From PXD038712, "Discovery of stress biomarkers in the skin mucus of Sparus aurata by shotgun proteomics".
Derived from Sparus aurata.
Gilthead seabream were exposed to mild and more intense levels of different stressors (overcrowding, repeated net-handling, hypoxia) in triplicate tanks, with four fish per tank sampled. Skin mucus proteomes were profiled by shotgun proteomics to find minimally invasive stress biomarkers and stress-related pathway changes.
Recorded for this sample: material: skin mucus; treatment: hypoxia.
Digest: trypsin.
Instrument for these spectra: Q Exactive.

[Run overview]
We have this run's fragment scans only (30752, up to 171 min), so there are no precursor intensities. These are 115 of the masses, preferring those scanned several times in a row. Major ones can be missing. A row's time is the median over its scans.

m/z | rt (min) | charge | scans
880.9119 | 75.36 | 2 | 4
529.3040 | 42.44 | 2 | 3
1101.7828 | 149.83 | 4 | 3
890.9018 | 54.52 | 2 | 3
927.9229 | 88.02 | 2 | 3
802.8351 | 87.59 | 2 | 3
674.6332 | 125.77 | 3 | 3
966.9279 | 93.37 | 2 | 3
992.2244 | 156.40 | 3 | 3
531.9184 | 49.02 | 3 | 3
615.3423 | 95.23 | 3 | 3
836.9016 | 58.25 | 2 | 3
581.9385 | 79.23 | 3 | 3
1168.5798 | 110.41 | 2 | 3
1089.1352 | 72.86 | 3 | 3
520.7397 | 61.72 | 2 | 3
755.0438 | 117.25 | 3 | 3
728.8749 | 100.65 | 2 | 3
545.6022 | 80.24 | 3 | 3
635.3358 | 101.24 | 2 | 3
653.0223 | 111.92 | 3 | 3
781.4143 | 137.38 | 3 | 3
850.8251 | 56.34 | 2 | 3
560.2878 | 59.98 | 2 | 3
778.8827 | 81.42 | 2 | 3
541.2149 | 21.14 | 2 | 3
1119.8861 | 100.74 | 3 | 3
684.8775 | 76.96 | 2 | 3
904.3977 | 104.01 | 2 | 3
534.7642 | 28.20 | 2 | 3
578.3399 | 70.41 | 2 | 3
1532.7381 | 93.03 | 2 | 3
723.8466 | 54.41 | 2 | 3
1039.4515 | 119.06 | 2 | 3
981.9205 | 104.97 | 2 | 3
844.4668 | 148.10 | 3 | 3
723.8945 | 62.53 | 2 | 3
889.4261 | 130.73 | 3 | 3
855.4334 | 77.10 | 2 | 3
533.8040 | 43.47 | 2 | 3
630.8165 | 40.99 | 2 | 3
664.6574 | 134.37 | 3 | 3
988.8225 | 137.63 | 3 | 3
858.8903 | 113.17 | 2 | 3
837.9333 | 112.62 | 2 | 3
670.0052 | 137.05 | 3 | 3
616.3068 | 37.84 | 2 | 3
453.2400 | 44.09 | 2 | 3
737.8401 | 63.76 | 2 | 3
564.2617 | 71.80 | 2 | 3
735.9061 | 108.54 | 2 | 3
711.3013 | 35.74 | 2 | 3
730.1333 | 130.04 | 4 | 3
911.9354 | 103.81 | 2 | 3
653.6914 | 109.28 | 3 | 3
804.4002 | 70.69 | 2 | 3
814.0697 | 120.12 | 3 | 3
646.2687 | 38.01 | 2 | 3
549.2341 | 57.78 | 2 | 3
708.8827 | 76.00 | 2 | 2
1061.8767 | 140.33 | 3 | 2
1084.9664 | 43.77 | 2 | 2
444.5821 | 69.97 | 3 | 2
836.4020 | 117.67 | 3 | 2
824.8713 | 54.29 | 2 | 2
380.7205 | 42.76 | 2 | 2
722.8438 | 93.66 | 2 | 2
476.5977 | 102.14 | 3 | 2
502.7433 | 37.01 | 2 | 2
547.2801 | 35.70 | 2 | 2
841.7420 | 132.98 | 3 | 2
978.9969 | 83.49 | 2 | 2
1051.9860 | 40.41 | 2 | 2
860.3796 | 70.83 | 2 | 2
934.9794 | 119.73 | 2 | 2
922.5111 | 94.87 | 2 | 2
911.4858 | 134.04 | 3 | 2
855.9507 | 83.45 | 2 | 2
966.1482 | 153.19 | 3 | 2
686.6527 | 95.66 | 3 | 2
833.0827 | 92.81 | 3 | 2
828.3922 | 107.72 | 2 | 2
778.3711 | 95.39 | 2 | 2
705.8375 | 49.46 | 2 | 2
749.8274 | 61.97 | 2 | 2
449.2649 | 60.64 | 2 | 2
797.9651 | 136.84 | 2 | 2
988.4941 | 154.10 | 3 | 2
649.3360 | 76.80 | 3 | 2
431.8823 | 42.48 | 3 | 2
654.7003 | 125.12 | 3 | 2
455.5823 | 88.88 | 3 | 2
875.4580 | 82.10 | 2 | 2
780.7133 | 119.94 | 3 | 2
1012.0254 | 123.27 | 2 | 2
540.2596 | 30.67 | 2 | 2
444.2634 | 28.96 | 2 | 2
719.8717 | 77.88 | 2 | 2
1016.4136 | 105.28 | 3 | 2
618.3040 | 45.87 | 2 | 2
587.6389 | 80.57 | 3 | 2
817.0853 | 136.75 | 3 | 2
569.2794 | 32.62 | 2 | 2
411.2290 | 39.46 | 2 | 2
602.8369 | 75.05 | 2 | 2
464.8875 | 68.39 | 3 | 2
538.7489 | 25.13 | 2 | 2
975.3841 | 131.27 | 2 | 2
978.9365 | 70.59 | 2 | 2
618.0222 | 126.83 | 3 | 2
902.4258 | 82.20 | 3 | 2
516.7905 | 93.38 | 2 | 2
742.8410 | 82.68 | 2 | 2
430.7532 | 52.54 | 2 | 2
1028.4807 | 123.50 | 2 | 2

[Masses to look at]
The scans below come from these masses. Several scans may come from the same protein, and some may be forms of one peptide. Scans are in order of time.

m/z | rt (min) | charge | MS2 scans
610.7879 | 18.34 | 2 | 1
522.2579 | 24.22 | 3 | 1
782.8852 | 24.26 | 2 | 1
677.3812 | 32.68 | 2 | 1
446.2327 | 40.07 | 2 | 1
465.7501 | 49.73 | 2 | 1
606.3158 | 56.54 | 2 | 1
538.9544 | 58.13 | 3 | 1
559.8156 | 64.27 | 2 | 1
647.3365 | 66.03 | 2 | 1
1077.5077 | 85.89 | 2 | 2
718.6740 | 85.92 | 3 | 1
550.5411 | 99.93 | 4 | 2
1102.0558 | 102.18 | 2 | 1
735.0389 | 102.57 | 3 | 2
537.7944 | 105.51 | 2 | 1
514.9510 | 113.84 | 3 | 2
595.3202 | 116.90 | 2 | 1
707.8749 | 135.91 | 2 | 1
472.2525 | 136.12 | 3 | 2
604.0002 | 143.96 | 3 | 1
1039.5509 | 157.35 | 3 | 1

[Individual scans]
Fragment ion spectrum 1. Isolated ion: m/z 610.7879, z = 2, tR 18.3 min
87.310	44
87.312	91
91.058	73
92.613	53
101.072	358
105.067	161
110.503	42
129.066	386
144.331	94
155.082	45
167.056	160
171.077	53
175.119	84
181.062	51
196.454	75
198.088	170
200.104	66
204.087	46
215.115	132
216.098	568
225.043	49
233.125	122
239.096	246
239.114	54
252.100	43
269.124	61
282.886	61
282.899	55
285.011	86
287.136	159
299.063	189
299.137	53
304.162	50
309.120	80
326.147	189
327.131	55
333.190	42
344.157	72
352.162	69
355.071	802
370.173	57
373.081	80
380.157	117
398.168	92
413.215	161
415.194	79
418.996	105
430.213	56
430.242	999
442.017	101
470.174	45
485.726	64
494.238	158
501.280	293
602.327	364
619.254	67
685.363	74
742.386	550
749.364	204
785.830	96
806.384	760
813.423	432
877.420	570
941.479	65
Fragment assignments: a2 101.072 | b2 129.066 | PG internal 155.082 | y1 175.119 | b3-H2O 198.088 | QA internal 200.104 | b3 216.098 | ASQ-H2O internal 269.124 | ASQ internal 287.136 | b4-H2O 326.147 | b4-NH3 327.131 | y3 333.190 | b4 344.157 | b5-NH3 398.168 | y4-NH3 413.215 | b5 415.194 | y9-H2O 2+ 430.213 | y4 430.242 | y10-H2O 2+ 494.238 | y5 501.280 | y6 602.327 | b7 619.254 | y7-CH4SO 685.363 | y8-CH4SO 742.386 | y7 749.364 | y8 806.384 | y9-CH4SO 813.423 | y9 877.420 | y10-CH4SO 941.479
Best match: GASQAGM[+15.9949]TAPGTR
Certainty: 0.99
Source protein: Calponin (cnn2, A0A671UK19)

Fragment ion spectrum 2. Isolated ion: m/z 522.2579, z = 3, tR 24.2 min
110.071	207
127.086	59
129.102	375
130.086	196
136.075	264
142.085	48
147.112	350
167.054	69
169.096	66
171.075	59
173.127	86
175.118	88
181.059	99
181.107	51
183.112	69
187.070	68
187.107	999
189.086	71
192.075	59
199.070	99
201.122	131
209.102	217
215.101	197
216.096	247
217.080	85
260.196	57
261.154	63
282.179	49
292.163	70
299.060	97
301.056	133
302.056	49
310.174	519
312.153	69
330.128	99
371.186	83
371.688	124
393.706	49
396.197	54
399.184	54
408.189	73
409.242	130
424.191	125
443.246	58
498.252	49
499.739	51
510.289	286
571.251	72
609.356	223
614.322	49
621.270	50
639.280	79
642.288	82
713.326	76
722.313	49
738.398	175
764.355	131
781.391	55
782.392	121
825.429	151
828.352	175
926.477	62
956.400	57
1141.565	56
Fragment assignments: H immonium 110.071 | y1-H2O 129.102 | y1-NH3 130.086 | Y immonium 136.075 | y1 147.112 | TS-H2O internal 171.075 | VT-CO internal 173.127 | AH-CO internal 181.107 | VT-H2O internal 183.112 | TS internal 189.086 | b2-NH3 199.070 | VT internal 201.122 | AH internal 209.102 | b2 216.096 | SE internal 217.080 | y2-H2O 292.163 | y2 310.174 | a4 396.197 | y3 409.242 | b4 424.191 | y4 510.289 | y5 609.356 | b6-H2O 621.270 | b6 639.280 | b7-H2O 722.313 | y6 738.398 | y7 825.429 | y8 926.477 | b9 956.400 | y10 1141.565
Best match: SQAHSQTSEVTVYK
Certainty: 0.99
Source protein: NACHT domain-containing protein (A0A671WF72)

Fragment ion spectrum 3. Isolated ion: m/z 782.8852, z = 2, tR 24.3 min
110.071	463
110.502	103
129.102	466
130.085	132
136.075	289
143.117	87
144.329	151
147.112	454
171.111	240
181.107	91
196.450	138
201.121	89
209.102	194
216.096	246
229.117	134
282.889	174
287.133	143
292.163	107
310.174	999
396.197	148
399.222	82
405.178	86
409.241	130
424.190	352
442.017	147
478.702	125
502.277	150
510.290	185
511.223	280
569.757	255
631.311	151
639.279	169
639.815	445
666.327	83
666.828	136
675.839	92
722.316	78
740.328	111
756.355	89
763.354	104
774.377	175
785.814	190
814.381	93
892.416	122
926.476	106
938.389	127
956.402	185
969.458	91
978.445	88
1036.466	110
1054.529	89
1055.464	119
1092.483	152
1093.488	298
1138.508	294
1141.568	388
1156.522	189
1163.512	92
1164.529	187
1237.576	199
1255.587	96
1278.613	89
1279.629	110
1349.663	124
The same neutral mass as scan 2, in a different charge state and at about the same time. Shared peaks include that scan's b6, b9, y1, y2, y3, y4, y8 and y10.
Fragment assignments: H immonium 110.071 | y1-H2O 129.102 | y1-NH3 130.085 | Y immonium 136.075 | y1 147.112 | AH-CO internal 181.107 | VT internal 201.121 | AH internal 209.102 | b2 216.096 | EV internal 229.117 | b3 287.133 | y2-H2O 292.163 | y2 310.174 | a4 396.197 | b8-H2O 2+ 405.178 | y3 409.241 | b4 424.190 | b9 2+ 478.702 | y4 510.290 | b5 511.223 | b11-H2O 2+ 569.757 | y11-NH3 2+ 631.311 | b6 639.279 | y11 2+ 639.815 | y12-H2O 2+ 666.327 | y12-NH3 2+ 666.828 | b7-H2O 722.316 | b7 740.328 | y8 926.476 | b9-H2O 938.389 | b9 956.402 | y9 1054.529 | b10 1055.464 | b11-H2O 1138.508 | y10 1141.568 | b11 1156.522 | b12-H2O 1237.576 | b12 1255.587 | y11 1278.613 | y12 1349.663
Best match: SQAHSQTSEVTVYK
Certainty: 0.99
Source protein: NACHT domain-containing protein (A0A671WF72)

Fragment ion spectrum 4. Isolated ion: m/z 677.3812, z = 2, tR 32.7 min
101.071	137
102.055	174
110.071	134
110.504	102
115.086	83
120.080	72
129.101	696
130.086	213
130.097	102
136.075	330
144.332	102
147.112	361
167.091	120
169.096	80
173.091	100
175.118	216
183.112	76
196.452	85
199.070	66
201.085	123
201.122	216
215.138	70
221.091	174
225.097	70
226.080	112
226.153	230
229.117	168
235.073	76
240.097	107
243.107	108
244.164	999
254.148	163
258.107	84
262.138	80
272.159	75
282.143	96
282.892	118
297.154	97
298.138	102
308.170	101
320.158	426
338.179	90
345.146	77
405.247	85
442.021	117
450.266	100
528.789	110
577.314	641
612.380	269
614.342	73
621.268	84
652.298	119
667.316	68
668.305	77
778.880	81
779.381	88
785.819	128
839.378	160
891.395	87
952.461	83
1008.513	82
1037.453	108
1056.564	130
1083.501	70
Fragment assignments: none
Best match: none found

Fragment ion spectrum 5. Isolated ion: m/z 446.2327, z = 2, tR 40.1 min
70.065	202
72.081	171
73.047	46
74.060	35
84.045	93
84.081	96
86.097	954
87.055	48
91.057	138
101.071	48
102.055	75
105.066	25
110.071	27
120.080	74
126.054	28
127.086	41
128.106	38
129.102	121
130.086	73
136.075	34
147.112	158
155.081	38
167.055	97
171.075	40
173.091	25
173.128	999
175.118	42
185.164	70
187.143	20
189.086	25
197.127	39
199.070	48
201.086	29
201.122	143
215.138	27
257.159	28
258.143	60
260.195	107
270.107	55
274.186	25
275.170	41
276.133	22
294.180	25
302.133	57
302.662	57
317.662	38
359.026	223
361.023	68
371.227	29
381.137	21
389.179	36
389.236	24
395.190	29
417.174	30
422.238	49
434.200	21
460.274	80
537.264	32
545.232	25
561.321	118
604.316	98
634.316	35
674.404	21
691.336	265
Fragment assignments: P immonium 70.065 | Q-NH3 immonium 84.045 | K-NH3 immonium 84.081 | L/I immonium 86.097 | Q immonium 101.071 | F immonium 120.080 | GP-CO internal 127.086 | y1-H2O 129.102 | y1-NH3 130.086 | y1 147.112 | GP internal 155.081 | a2 173.128 | b2 201.122 | y2-H2O 257.159 | b3 258.143 | GPD internal 270.107 | y2 275.170 | FQ internal 276.133 | y5 2+ 317.662 | GPDF internal 417.174 | y3 422.238 | y4 537.264 | y5 634.316 | y6 691.336
Best match: SIGPDFQK
Certainty: 0.99
Source protein: Calponin (cnn2, A0A671UK19)

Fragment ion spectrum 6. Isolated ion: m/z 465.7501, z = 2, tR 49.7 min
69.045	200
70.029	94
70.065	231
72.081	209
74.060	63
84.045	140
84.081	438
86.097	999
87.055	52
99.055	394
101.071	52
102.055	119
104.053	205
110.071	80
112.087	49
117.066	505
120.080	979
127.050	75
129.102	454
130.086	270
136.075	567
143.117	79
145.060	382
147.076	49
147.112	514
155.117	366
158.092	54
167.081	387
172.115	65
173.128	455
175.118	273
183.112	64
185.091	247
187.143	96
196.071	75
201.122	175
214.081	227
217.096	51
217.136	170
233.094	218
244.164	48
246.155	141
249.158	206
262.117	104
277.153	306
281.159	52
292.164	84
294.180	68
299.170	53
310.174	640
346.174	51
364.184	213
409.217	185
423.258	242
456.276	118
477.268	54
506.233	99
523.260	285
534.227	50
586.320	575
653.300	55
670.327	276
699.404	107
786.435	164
Fragment assignments: K-NH3 immonium 84.081 | L/I immonium 86.097 | a2 117.066 | b2-H2O 127.050 | y1-H2O 129.102 | y1-NH3 130.086 | Y immonium 136.075 | b2 145.060 | y1 147.112 | b3-H2O 214.081 | y2-H2O 292.164 | y2 310.174 | SIY-H2O internal 346.174 | SIY internal 364.184 | y3 423.258 | SIYL internal 477.268 | y4 586.320 | y5 699.404 | y6 786.435
Best match: GSSIYLYK
Certainty: 0.99
Source protein: NACHT domain-containing protein (A0A671WF72)

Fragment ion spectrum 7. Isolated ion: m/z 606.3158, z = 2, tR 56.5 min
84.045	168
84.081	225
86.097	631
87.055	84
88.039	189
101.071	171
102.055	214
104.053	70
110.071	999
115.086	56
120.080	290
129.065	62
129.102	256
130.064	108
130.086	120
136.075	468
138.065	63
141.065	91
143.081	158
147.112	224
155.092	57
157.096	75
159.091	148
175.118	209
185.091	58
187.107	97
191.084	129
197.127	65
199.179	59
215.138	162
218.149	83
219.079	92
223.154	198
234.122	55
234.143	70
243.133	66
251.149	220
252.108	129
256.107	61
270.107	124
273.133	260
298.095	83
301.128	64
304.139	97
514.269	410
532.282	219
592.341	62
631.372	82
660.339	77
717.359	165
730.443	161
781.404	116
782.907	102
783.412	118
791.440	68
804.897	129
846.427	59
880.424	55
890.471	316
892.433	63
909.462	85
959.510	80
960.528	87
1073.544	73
Fragment assignments: E-H2O immonium 84.045 | L/I immonium 86.097 | E immonium 102.055 | H immonium 110.071 | a2 157.096 | y1 175.118 | b2 185.091 | b3-H2O 304.139 | y8 2+ 514.269 | y5 631.372 | y6 730.443 | y7 890.471
Best match: SPHC[+57.0215]VLETLR
Certainty: 0.50
Other contenders: SPHC[+57.0215]VLETIR 0.50
Source protein: NACHT domain-containing protein (A0A671WF72)

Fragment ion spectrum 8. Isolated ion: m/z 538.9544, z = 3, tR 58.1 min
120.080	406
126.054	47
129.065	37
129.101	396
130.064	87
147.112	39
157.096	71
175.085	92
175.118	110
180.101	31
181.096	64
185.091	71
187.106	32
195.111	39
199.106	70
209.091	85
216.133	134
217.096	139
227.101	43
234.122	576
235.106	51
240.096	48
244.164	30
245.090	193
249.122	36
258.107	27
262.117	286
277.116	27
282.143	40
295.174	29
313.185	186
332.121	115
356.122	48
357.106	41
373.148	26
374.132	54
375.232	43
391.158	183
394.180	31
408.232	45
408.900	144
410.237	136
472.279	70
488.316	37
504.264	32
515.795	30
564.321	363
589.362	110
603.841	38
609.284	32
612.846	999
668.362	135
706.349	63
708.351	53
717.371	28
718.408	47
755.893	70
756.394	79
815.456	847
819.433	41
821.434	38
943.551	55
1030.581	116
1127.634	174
Fragment assignments: F immonium 120.080 | PS-CO internal 157.096 | y1 175.118 | PS internal 185.091 | PP internal 195.111 | EP-CO internal 199.106 | EP-H2O internal 209.091 | SK internal 216.133 | EP internal 227.101 | a2 234.122 | b2-NH3 245.090 | FE-CO internal 249.122 | b2 262.117 | FE internal 277.116 | PPS internal 282.143 | PSK-H2O internal 295.174 | PSK internal 313.185 | b3-H2O 373.148 | b3-NH3 374.132 | y3 375.232 | b3 391.158 | y7 2+ 408.232 | y11 3+ 408.900 | PPSK internal 410.237 | y8 2+ 472.279 | y4 488.316 | y9 2+ 515.795 | y10 2+ 564.321 | y5 589.362 | y11-H2O 2+ 603.841 | y11 2+ 612.846 | y12-H2O 2+ 668.362 | y6 718.408 | y7 815.456 | y8 943.551 | y9 1030.581 | y10 1127.634
Best match: NFEPPSKPETLTVR
Certainty: 0.99
Source protein: NACHT domain-containing protein (A0A671WF72)

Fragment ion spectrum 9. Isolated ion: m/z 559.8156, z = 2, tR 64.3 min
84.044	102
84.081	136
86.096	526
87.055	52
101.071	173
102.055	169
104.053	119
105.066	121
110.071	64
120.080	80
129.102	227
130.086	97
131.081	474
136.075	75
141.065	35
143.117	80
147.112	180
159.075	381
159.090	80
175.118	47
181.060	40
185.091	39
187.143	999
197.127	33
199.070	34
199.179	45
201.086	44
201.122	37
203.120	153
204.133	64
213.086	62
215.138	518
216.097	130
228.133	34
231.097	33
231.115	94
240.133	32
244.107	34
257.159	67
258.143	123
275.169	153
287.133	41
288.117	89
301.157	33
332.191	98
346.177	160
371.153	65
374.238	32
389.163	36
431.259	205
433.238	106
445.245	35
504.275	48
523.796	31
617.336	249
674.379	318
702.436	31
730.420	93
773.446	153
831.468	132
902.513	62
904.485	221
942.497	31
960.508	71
Fragment assignments: K-NH3 immonium 84.081 | L/I immonium 86.096 | M immonium 104.053 | y1-H2O 129.102 | y1-NH3 130.086 | y1 147.112 | a2 187.143 | b2-H2O 197.127 | MV-CO internal 203.120 | y2 204.133 | b2 215.138 | MV internal 231.115 | y3-H2O 257.159 | y3-NH3 258.143 | y3 275.169 | GATG internal 287.133 | y4 332.191 | b3 346.177 | y5 433.238 | b4 445.245 | y6 504.275 | y8 674.379 | y9 773.446 | y10 904.485
Best match: TIMVLGATGAGK
Certainty: 0.99
Source protein: a variant or close relative of NACHT domain-containing protein (A0A671WF72)
Probable second peptide in the scan: SAETLWGVQK/2 at m/z 559.80, with b2 159.075 | b3 288.117 | y3 374.238 | b4 389.163 | y4 431.259 | y5 617.336 | y6 730.420 | y7 831.468 | y8 960.508

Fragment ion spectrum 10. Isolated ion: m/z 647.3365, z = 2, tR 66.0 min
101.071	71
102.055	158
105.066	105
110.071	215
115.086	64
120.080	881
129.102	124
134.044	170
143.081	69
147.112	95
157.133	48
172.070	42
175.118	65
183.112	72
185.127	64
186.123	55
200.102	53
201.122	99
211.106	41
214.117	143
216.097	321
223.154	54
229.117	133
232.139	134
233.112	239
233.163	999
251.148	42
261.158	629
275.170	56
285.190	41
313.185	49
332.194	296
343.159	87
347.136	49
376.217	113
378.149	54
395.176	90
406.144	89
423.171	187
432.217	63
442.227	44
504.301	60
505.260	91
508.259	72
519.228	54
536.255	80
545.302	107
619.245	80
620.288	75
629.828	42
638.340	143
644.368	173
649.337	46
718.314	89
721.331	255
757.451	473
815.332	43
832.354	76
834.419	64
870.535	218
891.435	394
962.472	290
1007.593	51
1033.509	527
Fragment assignments: Q immonium 101.071 | E immonium 102.055 | AA-CO internal 115.086 | F immonium 120.080 | y1-H2O 129.102 | AA internal 143.081 | y1 147.112 | LA-CO internal 157.133 | LA internal 185.127 | AAG internal 200.102 | a2 233.163 | b2 261.158 | y2 275.170 | LAAG internal 313.185 | b3 332.194 | y3 376.217 | y4 505.260 | y5 620.288 | y6 721.331 | y7 834.419 | y8 891.435 | y9 962.472 | y10 1033.509
Best match: FLAAGLTDETQK
Certainty: 0.99
Source protein: a variant or close relative of NACHT domain-containing protein (A0A671WF72)

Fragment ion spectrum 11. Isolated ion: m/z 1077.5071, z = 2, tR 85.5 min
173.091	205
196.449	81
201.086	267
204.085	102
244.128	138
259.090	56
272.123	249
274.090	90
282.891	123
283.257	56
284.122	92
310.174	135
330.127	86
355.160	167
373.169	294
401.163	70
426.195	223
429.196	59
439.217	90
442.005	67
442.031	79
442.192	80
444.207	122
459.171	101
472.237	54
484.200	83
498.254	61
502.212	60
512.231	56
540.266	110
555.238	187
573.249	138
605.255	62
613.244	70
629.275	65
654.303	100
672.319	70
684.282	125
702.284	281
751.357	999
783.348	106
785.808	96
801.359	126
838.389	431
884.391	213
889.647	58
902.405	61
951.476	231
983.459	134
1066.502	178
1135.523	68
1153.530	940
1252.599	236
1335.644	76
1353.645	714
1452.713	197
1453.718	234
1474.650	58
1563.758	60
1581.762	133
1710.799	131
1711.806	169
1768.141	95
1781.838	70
Fragment assignments: b2 173.091 | AE internal 201.086 | b3 244.128 | EE internal 259.090 | AAE internal 272.123 | y2 310.174 | EAE internal 330.127 | b4-H2O 355.160 | b4 373.169 | AEAE internal 401.163 | b5-H2O 426.195 | AEEV internal 429.196 | y3 439.217 | PNTE internal 442.192 | b5 444.207 | EAEE internal 459.171 | y4 540.266 | b6-H2O 555.238 | b6 573.249 | PNTEY internal 605.255 | y5 654.303 | b7-H2O 684.282 | b7 702.284 | y6 751.357 | b8-H2O 783.348 | b8 801.359 | y7 838.389 | b9-H2O 884.391 | b9 902.405 | y8 951.476 | b10-H2O 983.459 | y9 1066.502 | y10-H2O 1135.523 | y10 1153.530 | y11 1252.599 | y12-H2O 1335.644 | y12 1353.645 | y13 1452.713 | y13 13C 1453.718 | y14-H2O 1563.758 | y14 1581.762 | y15 1710.799 | y15 13C 1711.806 | y16 1781.838
Best match: TAAEAEEVTVSDLSPNTEYK
Certainty: 0.99
Source protein: NACHT domain-containing protein (A0A671WF72)

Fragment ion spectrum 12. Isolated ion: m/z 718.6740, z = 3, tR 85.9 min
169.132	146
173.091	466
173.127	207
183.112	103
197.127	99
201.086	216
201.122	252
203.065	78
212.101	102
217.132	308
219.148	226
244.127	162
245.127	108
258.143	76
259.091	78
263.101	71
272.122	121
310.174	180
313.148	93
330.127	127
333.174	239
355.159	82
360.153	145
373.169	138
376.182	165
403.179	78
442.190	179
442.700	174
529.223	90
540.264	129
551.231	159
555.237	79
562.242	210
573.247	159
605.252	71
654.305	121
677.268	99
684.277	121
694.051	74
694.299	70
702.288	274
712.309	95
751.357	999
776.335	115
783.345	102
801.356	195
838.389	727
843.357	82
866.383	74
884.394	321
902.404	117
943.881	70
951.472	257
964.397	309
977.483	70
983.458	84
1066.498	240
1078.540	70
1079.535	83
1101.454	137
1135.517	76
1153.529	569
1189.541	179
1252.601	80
The same neutral mass as scan 11, at another charge and at about the same time. The peaks in common include scan 11's y4, y5, y6, y7, y8, y9, y10 and y11.
Fragment assignments: b2 173.091 | VT-CO internal 173.127 | VT-H2O internal 183.112 | AE internal 201.086 | VT internal 201.122 | SD internal 203.065 | PN internal 212.101 | b3 244.127 | EE internal 259.091 | AAE internal 272.122 | y2 310.174 | PNT internal 313.148 | EAE internal 330.127 | b4-H2O 355.159 | b4 373.169 | y6 2+ 376.182 | TVSD internal 403.179 | PNTE internal 442.190 | y4 540.264 | b6-H2O 555.237 | b6 573.247 | PNTEY internal 605.252 | y5 654.305 | b7-H2O 684.277 | b7 702.288 | y6 751.357 | b8-H2O 783.345 | b8 801.356 | y7 838.389 | b9-H2O 884.394 | b9 902.404 | y8 951.472 | b10-H2O 983.458 | y9 1066.498 | y10-H2O 1135.517 | y10 1153.529 | y11 1252.601
Best match: TAAEAEEVTVSDLSPNTEYK
Certainty: 0.99
Source protein: NACHT domain-containing protein (A0A671WF72)
Probable second peptide in the scan: VPFDASTLHQSDAMAAQHGMVDGGDGEK/4 at m/z 718.57, with b2 197.127 | y3 333.174 | y6 562.242 | y7 677.268 | y8 776.335 | y10 964.397 | y11 1101.454

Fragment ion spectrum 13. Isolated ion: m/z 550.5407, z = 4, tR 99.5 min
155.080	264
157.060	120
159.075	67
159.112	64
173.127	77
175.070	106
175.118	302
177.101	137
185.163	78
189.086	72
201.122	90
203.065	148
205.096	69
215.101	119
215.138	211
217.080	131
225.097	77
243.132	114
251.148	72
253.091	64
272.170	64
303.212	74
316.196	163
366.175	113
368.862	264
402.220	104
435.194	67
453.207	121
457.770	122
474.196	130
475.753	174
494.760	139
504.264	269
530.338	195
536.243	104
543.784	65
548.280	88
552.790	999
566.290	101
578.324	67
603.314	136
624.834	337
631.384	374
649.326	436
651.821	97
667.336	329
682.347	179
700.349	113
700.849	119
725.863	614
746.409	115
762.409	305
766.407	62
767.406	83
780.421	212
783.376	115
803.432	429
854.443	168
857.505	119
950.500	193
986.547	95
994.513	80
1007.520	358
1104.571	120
Fragment assignments: PG internal 155.080 | TG internal 159.075 | y1 175.118 | GF-CO internal 177.101 | DT-CO internal 189.086 | a2 201.122 | GF internal 205.096 | VD internal 215.101 | LT internal 215.138 | DT internal 217.080 | HS internal 225.097 | DH internal 253.091 | y2 303.212 | y6 2+ 316.196 | b3 366.175 | y11 3+ 368.862 | y8 2+ 402.220 | b4-H2O 435.194 | b4 453.207 | PGFGD internal 474.196 | y9 2+ 475.753 | y10 2+ 504.264 | y5 530.338 | y11-H2O 2+ 543.784 | b10 2+ 548.280 | y11 2+ 552.790 | b5 566.290 | y12 2+ 603.314 | y6 631.384 | b6-H2O 649.326 | y13-H2O 2+ 651.821 | b6 667.336 | y7 746.409 | b7-H2O 762.409 | b7 780.421 | y8 803.432 | y9 950.500 | b9 994.513 | y10 1007.520 | y11 1104.571
Best match: IDHSLTIVDTPGFGDTGGIKR
Certainty: 0.99
Source protein: a variant or close relative of NACHT domain-containing protein (A0A671WF72)

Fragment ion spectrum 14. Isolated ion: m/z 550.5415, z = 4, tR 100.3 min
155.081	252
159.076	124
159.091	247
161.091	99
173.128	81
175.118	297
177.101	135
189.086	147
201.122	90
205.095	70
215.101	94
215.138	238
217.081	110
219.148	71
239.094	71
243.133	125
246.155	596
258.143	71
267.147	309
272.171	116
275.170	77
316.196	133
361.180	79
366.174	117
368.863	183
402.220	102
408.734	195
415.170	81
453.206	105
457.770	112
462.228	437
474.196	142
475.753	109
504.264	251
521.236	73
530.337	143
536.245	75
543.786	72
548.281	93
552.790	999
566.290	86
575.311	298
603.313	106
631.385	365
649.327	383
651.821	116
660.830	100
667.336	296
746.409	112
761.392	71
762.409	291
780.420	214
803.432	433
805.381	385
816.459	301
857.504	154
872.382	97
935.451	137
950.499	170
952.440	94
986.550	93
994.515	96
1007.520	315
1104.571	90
Same precursor as scan 13. The peaks in common include that scan's y9, y9 2+, y10, y10 2+, y11, y11 2+, y11 3+ and y12 2+.
Fragment assignments: PG internal 155.081 | TG internal 159.076 | y1 175.118 | GF-CO internal 177.101 | DT-CO internal 189.086 | a2 201.122 | GF internal 205.095 | VD internal 215.101 | LT internal 215.138 | DT internal 217.081 | y6 2+ 316.196 | b3 366.174 | y11 3+ 368.863 | y8 2+ 402.220 | b4 453.206 | PGFGD internal 474.196 | y9 2+ 475.753 | y10 2+ 504.264 | y5 530.337 | y11-H2O 2+ 543.786 | b10 2+ 548.281 | y11 2+ 552.790 | b5 566.290 | y12 2+ 603.313 | y6 631.385 | b6-H2O 649.327 | y13-H2O 2+ 651.821 | y13 2+ 660.830 | b6 667.336 | y7 746.409 | b7-H2O 762.409 | b7 780.420 | y8 803.432 | y9 950.499 | b9 994.515 | y10 1007.520 | y11 1104.571
Best match: IDHSLTIVDTPGFGDTGGIKR
Certainty: 0.99
Source protein: a variant or close relative of NACHT domain-containing protein (A0A671WF72)

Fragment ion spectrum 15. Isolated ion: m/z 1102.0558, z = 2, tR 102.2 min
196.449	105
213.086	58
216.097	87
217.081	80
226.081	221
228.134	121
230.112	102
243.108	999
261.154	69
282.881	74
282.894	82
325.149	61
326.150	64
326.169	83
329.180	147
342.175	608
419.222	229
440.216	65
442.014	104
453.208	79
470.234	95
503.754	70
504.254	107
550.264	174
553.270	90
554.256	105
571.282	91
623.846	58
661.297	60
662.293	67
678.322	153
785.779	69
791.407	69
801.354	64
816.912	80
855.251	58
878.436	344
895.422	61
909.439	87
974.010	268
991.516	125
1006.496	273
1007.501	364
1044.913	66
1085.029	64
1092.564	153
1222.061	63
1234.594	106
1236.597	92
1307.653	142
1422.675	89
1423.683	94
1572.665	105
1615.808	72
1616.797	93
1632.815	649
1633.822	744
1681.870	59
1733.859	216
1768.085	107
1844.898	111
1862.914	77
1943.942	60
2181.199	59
Fragment assignments: NT internal 216.097 | b2-NH3 226.081 | QV internal 228.134 | QT internal 230.112 | b2 243.108 | y2 261.154 | b3-NH3 325.149 | PLD internal 326.169 | VQT internal 329.180 | b3 342.175 | y4 419.222 | b4-NH3 453.208 | b4 470.234 | y5 550.264 | b5-H2O 553.270 | b5-NH3 554.256 | b5 571.282 | y6-NH3 661.297 | y6 678.322 | y7 791.407 | y15 2+ 816.912 | y8 878.436 | y9 991.516 | y10 1092.564 | y12 1307.653 | y13 1422.675 | y13 13C 1423.683 | y15-NH3 1615.808 | y15 1632.815 | y15 13C 1633.822 | y16 1733.859 | y17-NH3 1844.898 | y18-NH3 1943.942
Best match: NQVQTPLDNTTISLQMGTNK
Certainty: 0.99
Source protein: Calponin (cnn2, A0A671UK19)

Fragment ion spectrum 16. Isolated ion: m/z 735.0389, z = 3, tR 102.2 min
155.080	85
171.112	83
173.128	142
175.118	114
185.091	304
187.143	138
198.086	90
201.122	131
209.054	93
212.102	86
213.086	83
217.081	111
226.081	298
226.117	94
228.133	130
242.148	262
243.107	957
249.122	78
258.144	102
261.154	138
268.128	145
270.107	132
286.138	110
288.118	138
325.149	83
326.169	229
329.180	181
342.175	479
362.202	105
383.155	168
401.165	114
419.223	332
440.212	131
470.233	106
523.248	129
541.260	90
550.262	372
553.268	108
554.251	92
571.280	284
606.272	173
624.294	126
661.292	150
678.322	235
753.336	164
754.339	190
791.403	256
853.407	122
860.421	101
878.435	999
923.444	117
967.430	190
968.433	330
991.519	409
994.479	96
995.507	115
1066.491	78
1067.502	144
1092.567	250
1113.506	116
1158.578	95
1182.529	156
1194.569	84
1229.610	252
The same neutral mass as scan 15, in a different charge state and at about the same time. Shared peaks include scan 15's y2, y4, y5, y6, y7, y8, y9 and y10.
Fragment assignments: IS-CO internal 173.128 | IS internal 201.122 | b2-NH3 226.081 | QV internal 228.133 | LQ internal 242.148 | b2 243.107 | y2 261.154 | b3-NH3 325.149 | PLD internal 326.169 | VQT internal 329.180 | b3 342.175 | y3 362.202 | y4 419.223 | PLDN internal 440.212 | b4 470.233 | PLDNT internal 541.260 | y5 550.262 | b5-H2O 553.268 | b5-NH3 554.251 | b5 571.280 | y6-NH3 661.292 | y6 678.322 | y7 791.403 | y8-H2O 860.421 | y8 878.435 | y9 991.519 | y10 1092.567 | b11-H2O 1194.569
Best match: NQVQTPLDNTTISLQMGTNK
Certainty: 0.99
Source protein: Calponin (cnn2, A0A671UK19)

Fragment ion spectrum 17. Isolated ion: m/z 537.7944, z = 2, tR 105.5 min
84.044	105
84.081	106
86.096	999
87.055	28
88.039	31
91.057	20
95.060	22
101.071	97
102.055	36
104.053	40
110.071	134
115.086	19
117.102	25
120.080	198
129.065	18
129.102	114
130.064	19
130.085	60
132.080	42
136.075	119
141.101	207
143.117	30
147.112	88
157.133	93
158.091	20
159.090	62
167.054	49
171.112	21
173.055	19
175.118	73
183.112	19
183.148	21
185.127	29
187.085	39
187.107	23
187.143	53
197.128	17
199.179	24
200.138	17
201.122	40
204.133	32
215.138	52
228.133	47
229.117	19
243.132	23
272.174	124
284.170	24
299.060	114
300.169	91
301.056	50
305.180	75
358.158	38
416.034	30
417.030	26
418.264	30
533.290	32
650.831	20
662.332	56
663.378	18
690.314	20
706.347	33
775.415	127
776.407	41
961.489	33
Fragment assignments: E-H2O immonium 84.044 | K-NH3 immonium 84.081 | L/I immonium 86.096 | D immonium 88.039 | E immonium 102.055 | y1-H2O 129.102 | y1-NH3 130.085 | y1 147.112 | W immonium 159.090 | y2-NH3 187.107 | IT-CO internal 187.143 | IT-H2O internal 197.128 | y4-NH3 2+ 201.122 | y2 204.133 | IT internal 215.138 | DI internal 229.117 | IE internal 243.132 | a2 272.174 | b2 300.169 | y3 305.180 | IED internal 358.158 | y4 418.264 | y5 533.290 | y6 662.332 | y7 775.415 | y8 961.489
Best match: IWIEDITGK
Certainty: 0.99
Source protein: Calponin (cnn2, A0A671UK19)

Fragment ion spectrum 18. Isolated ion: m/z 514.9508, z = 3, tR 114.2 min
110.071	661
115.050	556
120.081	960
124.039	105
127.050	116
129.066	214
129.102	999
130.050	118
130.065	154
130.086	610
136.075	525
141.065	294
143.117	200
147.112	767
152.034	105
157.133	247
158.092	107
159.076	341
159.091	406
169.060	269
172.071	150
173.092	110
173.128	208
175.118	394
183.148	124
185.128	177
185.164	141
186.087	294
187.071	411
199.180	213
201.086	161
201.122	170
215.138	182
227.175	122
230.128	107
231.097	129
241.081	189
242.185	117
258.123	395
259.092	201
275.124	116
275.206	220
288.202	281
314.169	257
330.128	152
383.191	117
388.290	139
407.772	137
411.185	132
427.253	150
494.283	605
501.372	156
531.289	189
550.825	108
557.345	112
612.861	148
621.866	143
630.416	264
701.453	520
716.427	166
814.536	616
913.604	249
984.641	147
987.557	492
Fragment assignments: b2 115.050 | y1-H2O 129.102 | y1-NH3 130.086 | y1 147.112 | b3 172.071 | y2 275.206 | LAE internal 314.169 | EEA internal 330.128 | y3 388.290 | y7 2+ 407.772 | LAEI internal 427.253 | y4 501.372 | y10 2+ 557.345 | y11-H2O 2+ 612.861 | y11 2+ 621.866 | y5 630.416 | y6 701.453 | y7 814.536 | y8 913.604 | y9 984.641
Best match: GGGEEEAVLAEILKK
Certainty: 0.99
Source protein: NACHT domain-containing protein (A0A671WF72)

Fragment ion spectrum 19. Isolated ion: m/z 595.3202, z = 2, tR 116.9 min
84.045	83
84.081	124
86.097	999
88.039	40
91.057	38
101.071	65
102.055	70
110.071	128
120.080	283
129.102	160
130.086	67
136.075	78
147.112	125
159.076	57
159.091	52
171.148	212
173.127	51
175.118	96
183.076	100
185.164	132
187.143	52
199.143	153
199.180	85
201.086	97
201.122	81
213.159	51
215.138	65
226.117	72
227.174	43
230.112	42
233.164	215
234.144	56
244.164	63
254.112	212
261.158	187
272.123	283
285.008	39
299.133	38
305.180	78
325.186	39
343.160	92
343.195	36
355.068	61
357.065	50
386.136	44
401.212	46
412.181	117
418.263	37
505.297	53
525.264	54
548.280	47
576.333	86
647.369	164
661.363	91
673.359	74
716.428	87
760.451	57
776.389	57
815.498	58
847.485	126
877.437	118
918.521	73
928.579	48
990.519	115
Fragment assignments: K-NH3 immonium 84.081 | L/I immonium 86.097 | y1-H2O 129.102 | y1-NH3 130.086 | y1 147.112 | SA internal 159.076 | SI-CO internal 173.127 | b2-H2O 183.076 | b2 201.086 | SI internal 201.122 | SAA internal 230.112 | y2 234.144 | b3-H2O 254.112 | b3 272.123 | y3 305.180 | b4 343.160 | AASI internal 343.195 | b5-H2O 412.181 | y4 418.263 | y5 505.297 | b6-H2O 525.264 | y6 576.333 | y7 647.369 | y8 760.451 | y9 847.485 | y10 918.521
Best match: [+42.0106]-ASAASIAASIASK
Certainty: 0.90
Source protein: Phosphatidylinositol 5-phosphate 4-kinase type-2 alpha (PIP4K2A, A0A671WBN8)

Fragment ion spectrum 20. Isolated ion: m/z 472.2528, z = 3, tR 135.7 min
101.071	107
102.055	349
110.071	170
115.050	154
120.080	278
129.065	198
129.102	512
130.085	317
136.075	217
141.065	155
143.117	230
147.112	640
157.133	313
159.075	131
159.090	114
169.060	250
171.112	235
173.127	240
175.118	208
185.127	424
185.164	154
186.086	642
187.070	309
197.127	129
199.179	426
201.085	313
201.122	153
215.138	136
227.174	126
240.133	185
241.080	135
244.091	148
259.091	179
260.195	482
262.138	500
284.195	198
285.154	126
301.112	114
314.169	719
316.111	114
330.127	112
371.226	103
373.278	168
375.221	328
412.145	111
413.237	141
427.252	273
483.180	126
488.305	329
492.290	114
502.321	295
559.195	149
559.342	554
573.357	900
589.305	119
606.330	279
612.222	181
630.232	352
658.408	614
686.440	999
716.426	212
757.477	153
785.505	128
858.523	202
Against scan 18, the neutral mass is about 128.09 Da lighter. The peaks in common include scan 18's b2 and y1. Moved by the same mass: that scan's y3 to 260.195 (y2 here), y4 to 373.278 (y3 here), y5 to 502.321 (y4 here), y6 to 573.357 (y5 here), y7 to 686.440 (y6 here).
Fragment assignments: E immonium 102.055 | b2 115.050 | y1-H2O 129.102 | y1-NH3 130.085 | y1 147.112 | GGE internal 244.091 | y2 260.195 | AVL internal 284.195 | b4 301.112 | LAE internal 314.169 | GEE internal 316.111 | EEA internal 330.127 | y3 373.278 | b5-H2O 412.145 | EAVL internal 413.237 | LAEI internal 427.252 | y4 502.321 | b6 559.195 | y5 573.357 | b7-H2O 612.222 | b7 630.232 | y6 686.440 | y7 785.505
Best match: GGGEEEAVLAEILK
Certainty: 0.99
Source protein: NACHT domain-containing protein (A0A671WF72)
Probable second peptide in the scan: GQVSAITVVALLDK/3 at m/z 471.95, with b2 186.086 | y2 262.138 | b3 285.154 | y3 375.221 | y4 488.305 | y5 559.342 | y6 658.408 | y7 757.477 | y8 858.523

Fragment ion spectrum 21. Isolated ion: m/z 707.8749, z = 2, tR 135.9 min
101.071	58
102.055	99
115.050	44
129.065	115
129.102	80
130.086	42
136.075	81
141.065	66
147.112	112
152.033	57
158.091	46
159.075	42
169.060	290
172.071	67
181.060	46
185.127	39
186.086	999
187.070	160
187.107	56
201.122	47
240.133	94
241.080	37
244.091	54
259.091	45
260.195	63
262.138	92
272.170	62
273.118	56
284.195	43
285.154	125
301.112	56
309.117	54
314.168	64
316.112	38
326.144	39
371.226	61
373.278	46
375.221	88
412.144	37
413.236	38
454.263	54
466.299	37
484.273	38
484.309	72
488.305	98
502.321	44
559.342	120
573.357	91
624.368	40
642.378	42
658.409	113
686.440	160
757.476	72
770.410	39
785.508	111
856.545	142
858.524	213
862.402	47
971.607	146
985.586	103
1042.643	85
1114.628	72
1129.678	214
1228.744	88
Same neutral mass as scan 20, in a different charge state and at about the same time. Recurring here: scan 20's b4, y1, y2, y3, y4, y5, y6 and y7.
Fragment assignments: E immonium 102.055 | b2 115.050 | y1-H2O 129.102 | y1-NH3 130.086 | y1 147.112 | b3 172.071 | GGE internal 244.091 | y2 260.195 | a4 273.118 | AVL internal 284.195 | b4 301.112 | LAE internal 314.168 | GEE internal 316.112 | y3 373.278 | b5-H2O 412.144 | EAVL internal 413.236 | y4-H2O 484.309 | y4 502.321 | y5 573.357 | y6 686.440 | y7 785.508 | y8 856.545 | y9 985.586 | y10 1114.628
Best match: GGGEEEAVLAEILK
Certainty: 0.99
Source protein: NACHT domain-containing protein (A0A671WF72)
Probable second peptide in the scan: GQVSAITVVALLDK/2 at m/z 707.42, with b2 186.086 | y2 262.138 | b3 285.154 | y3 375.221 | y4 488.305 | y5 559.342 | y6 658.409 | y7 757.476 | y8 858.524 | y9 971.607 | y10 1042.643 | y11 1129.678 | y12 1228.744

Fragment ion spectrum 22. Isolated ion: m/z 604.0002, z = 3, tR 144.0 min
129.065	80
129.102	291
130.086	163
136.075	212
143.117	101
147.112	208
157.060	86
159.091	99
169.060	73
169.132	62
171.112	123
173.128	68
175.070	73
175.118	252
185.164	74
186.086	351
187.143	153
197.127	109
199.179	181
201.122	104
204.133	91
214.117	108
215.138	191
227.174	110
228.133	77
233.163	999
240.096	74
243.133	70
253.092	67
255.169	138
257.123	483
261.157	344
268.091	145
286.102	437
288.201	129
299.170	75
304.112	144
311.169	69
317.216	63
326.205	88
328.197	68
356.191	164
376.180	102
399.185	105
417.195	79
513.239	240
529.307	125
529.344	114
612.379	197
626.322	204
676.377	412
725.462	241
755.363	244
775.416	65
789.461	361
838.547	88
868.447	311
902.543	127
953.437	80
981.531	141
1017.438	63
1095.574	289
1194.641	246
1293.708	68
Fragment assignments: y1-H2O 129.102 | y1-NH3 130.086 | y1 147.112 | a2 233.163 | y4 2+ 257.123 | b2 261.157 | LGQ internal 299.170 | GQAV internal 356.191 | y3 376.180 | y4 513.239 | y5 626.322 | y6 755.363 | b14 2+ 775.416 | y7 868.447 | y8 981.531 | y9 1095.574 | y10 1194.641 | y11 1293.708
Best match: FLGQAVVNLLELHDNK
Certainty: 0.99
Source protein: a variant or close relative of Rab11 family-interacting protein 1-like (rab11fip1a, A0A671U9P5)

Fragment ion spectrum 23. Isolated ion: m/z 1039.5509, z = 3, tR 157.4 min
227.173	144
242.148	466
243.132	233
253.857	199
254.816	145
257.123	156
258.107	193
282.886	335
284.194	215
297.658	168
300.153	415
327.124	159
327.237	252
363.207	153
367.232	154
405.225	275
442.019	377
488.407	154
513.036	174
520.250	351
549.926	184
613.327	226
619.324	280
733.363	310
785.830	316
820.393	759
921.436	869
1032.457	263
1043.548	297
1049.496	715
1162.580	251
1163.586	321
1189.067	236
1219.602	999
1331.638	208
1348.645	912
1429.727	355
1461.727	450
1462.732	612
Fragment assignments: LL internal 227.173 | b3 242.148 | LE internal 243.132 | QQ internal 257.123 | GLL internal 284.194 | LEG internal 300.153 | y3 405.225 | y4 520.250 | y5 619.324 | y6 733.363 | y7 820.393 | y8 921.436 | b10 1043.548 | y9 1049.496 | y10 1162.580 | y10 13C 1163.586 | y11 1219.602 | y12 1348.645 | b14 1429.727 | y13 1461.727 | y13 13C 1462.732
Best match: IAGITSMLQQSLEGLLIEGLQTSNVDMVR
Certainty: 0.99
Source protein: Conserved oligomeric Golgi complex subunit 2 (COG2, A0A671TSV0)

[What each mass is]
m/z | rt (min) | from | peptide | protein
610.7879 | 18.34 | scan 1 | GASQAGM[+15.9949]TAPGTR | cnn2
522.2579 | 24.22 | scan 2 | SQAHSQTSEVTVYK | NACHT domain-containing protein (A0A671WF72)
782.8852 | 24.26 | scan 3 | SQAHSQTSEVTVYK | NACHT domain-containing protein (A0A671WF72)
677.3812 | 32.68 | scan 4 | not assigned | -
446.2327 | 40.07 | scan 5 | SIGPDFQK | cnn2
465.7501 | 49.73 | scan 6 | GSSIYLYK | NACHT domain-containing protein (A0A671WF72)
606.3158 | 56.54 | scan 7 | SPHC[+57.0215]VLETLR (I or L uncertain) | NACHT domain-containing protein (A0A671WF72)
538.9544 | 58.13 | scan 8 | NFEPPSKPETLTVR | NACHT domain-containing protein (A0A671WF72)
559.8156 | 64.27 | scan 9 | TIMVLGATGAGK | a variant or close relative of NACHT domain-containing protein (A0A671WF72)
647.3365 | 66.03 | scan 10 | FLAAGLTDETQK | a variant or close relative of NACHT domain-containing protein (A0A671WF72)
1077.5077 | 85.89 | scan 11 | TAAEAEEVTVSDLSPNTEYK | NACHT domain-containing protein (A0A671WF72)
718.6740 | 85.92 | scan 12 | TAAEAEEVTVSDLSPNTEYK | NACHT domain-containing protein (A0A671WF72)
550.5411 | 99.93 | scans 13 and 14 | IDHSLTIVDTPGFGDTGGIKR | a variant or close relative of NACHT domain-containing protein (A0A671WF72)
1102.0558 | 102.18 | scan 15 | NQVQTPLDNTTISLQMGTNK | cnn2
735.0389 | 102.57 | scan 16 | NQVQTPLDNTTISLQMGTNK | cnn2
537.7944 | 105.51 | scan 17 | IWIEDITGK | cnn2
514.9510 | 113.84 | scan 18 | GGGEEEAVLAEILKK | NACHT domain-containing protein (A0A671WF72)
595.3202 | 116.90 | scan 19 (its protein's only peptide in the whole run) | [+42.0106]-ASAASIAASIASK | PIP4K2A (rests on one peptide)
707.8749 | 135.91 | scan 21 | GGGEEEAVLAEILK | NACHT domain-containing protein (A0A671WF72)
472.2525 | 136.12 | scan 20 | GGGEEEAVLAEILK | NACHT domain-containing protein (A0A671WF72)
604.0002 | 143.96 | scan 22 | FLGQAVVNLLELHDNK | a variant or close relative of rab11fip1a
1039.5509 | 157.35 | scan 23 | IAGITSMLQQSLEGLLIEGLQTSNVDMVR | COG2

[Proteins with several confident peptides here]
- Scans 1, 5, 15, 16 and 17: 4 peptides of Calponin (cnn2, A0A671UK19). These scans cover residues 33-49 and 192-224 of its 316 residues.
- Scans 2, 3, 6, 7, 8, 9, 10, 11, 12, 13, 14, 18, 20 and 21: 10 peptides of NACHT domain-containing protein (A0A671WF72) or of its close relatives.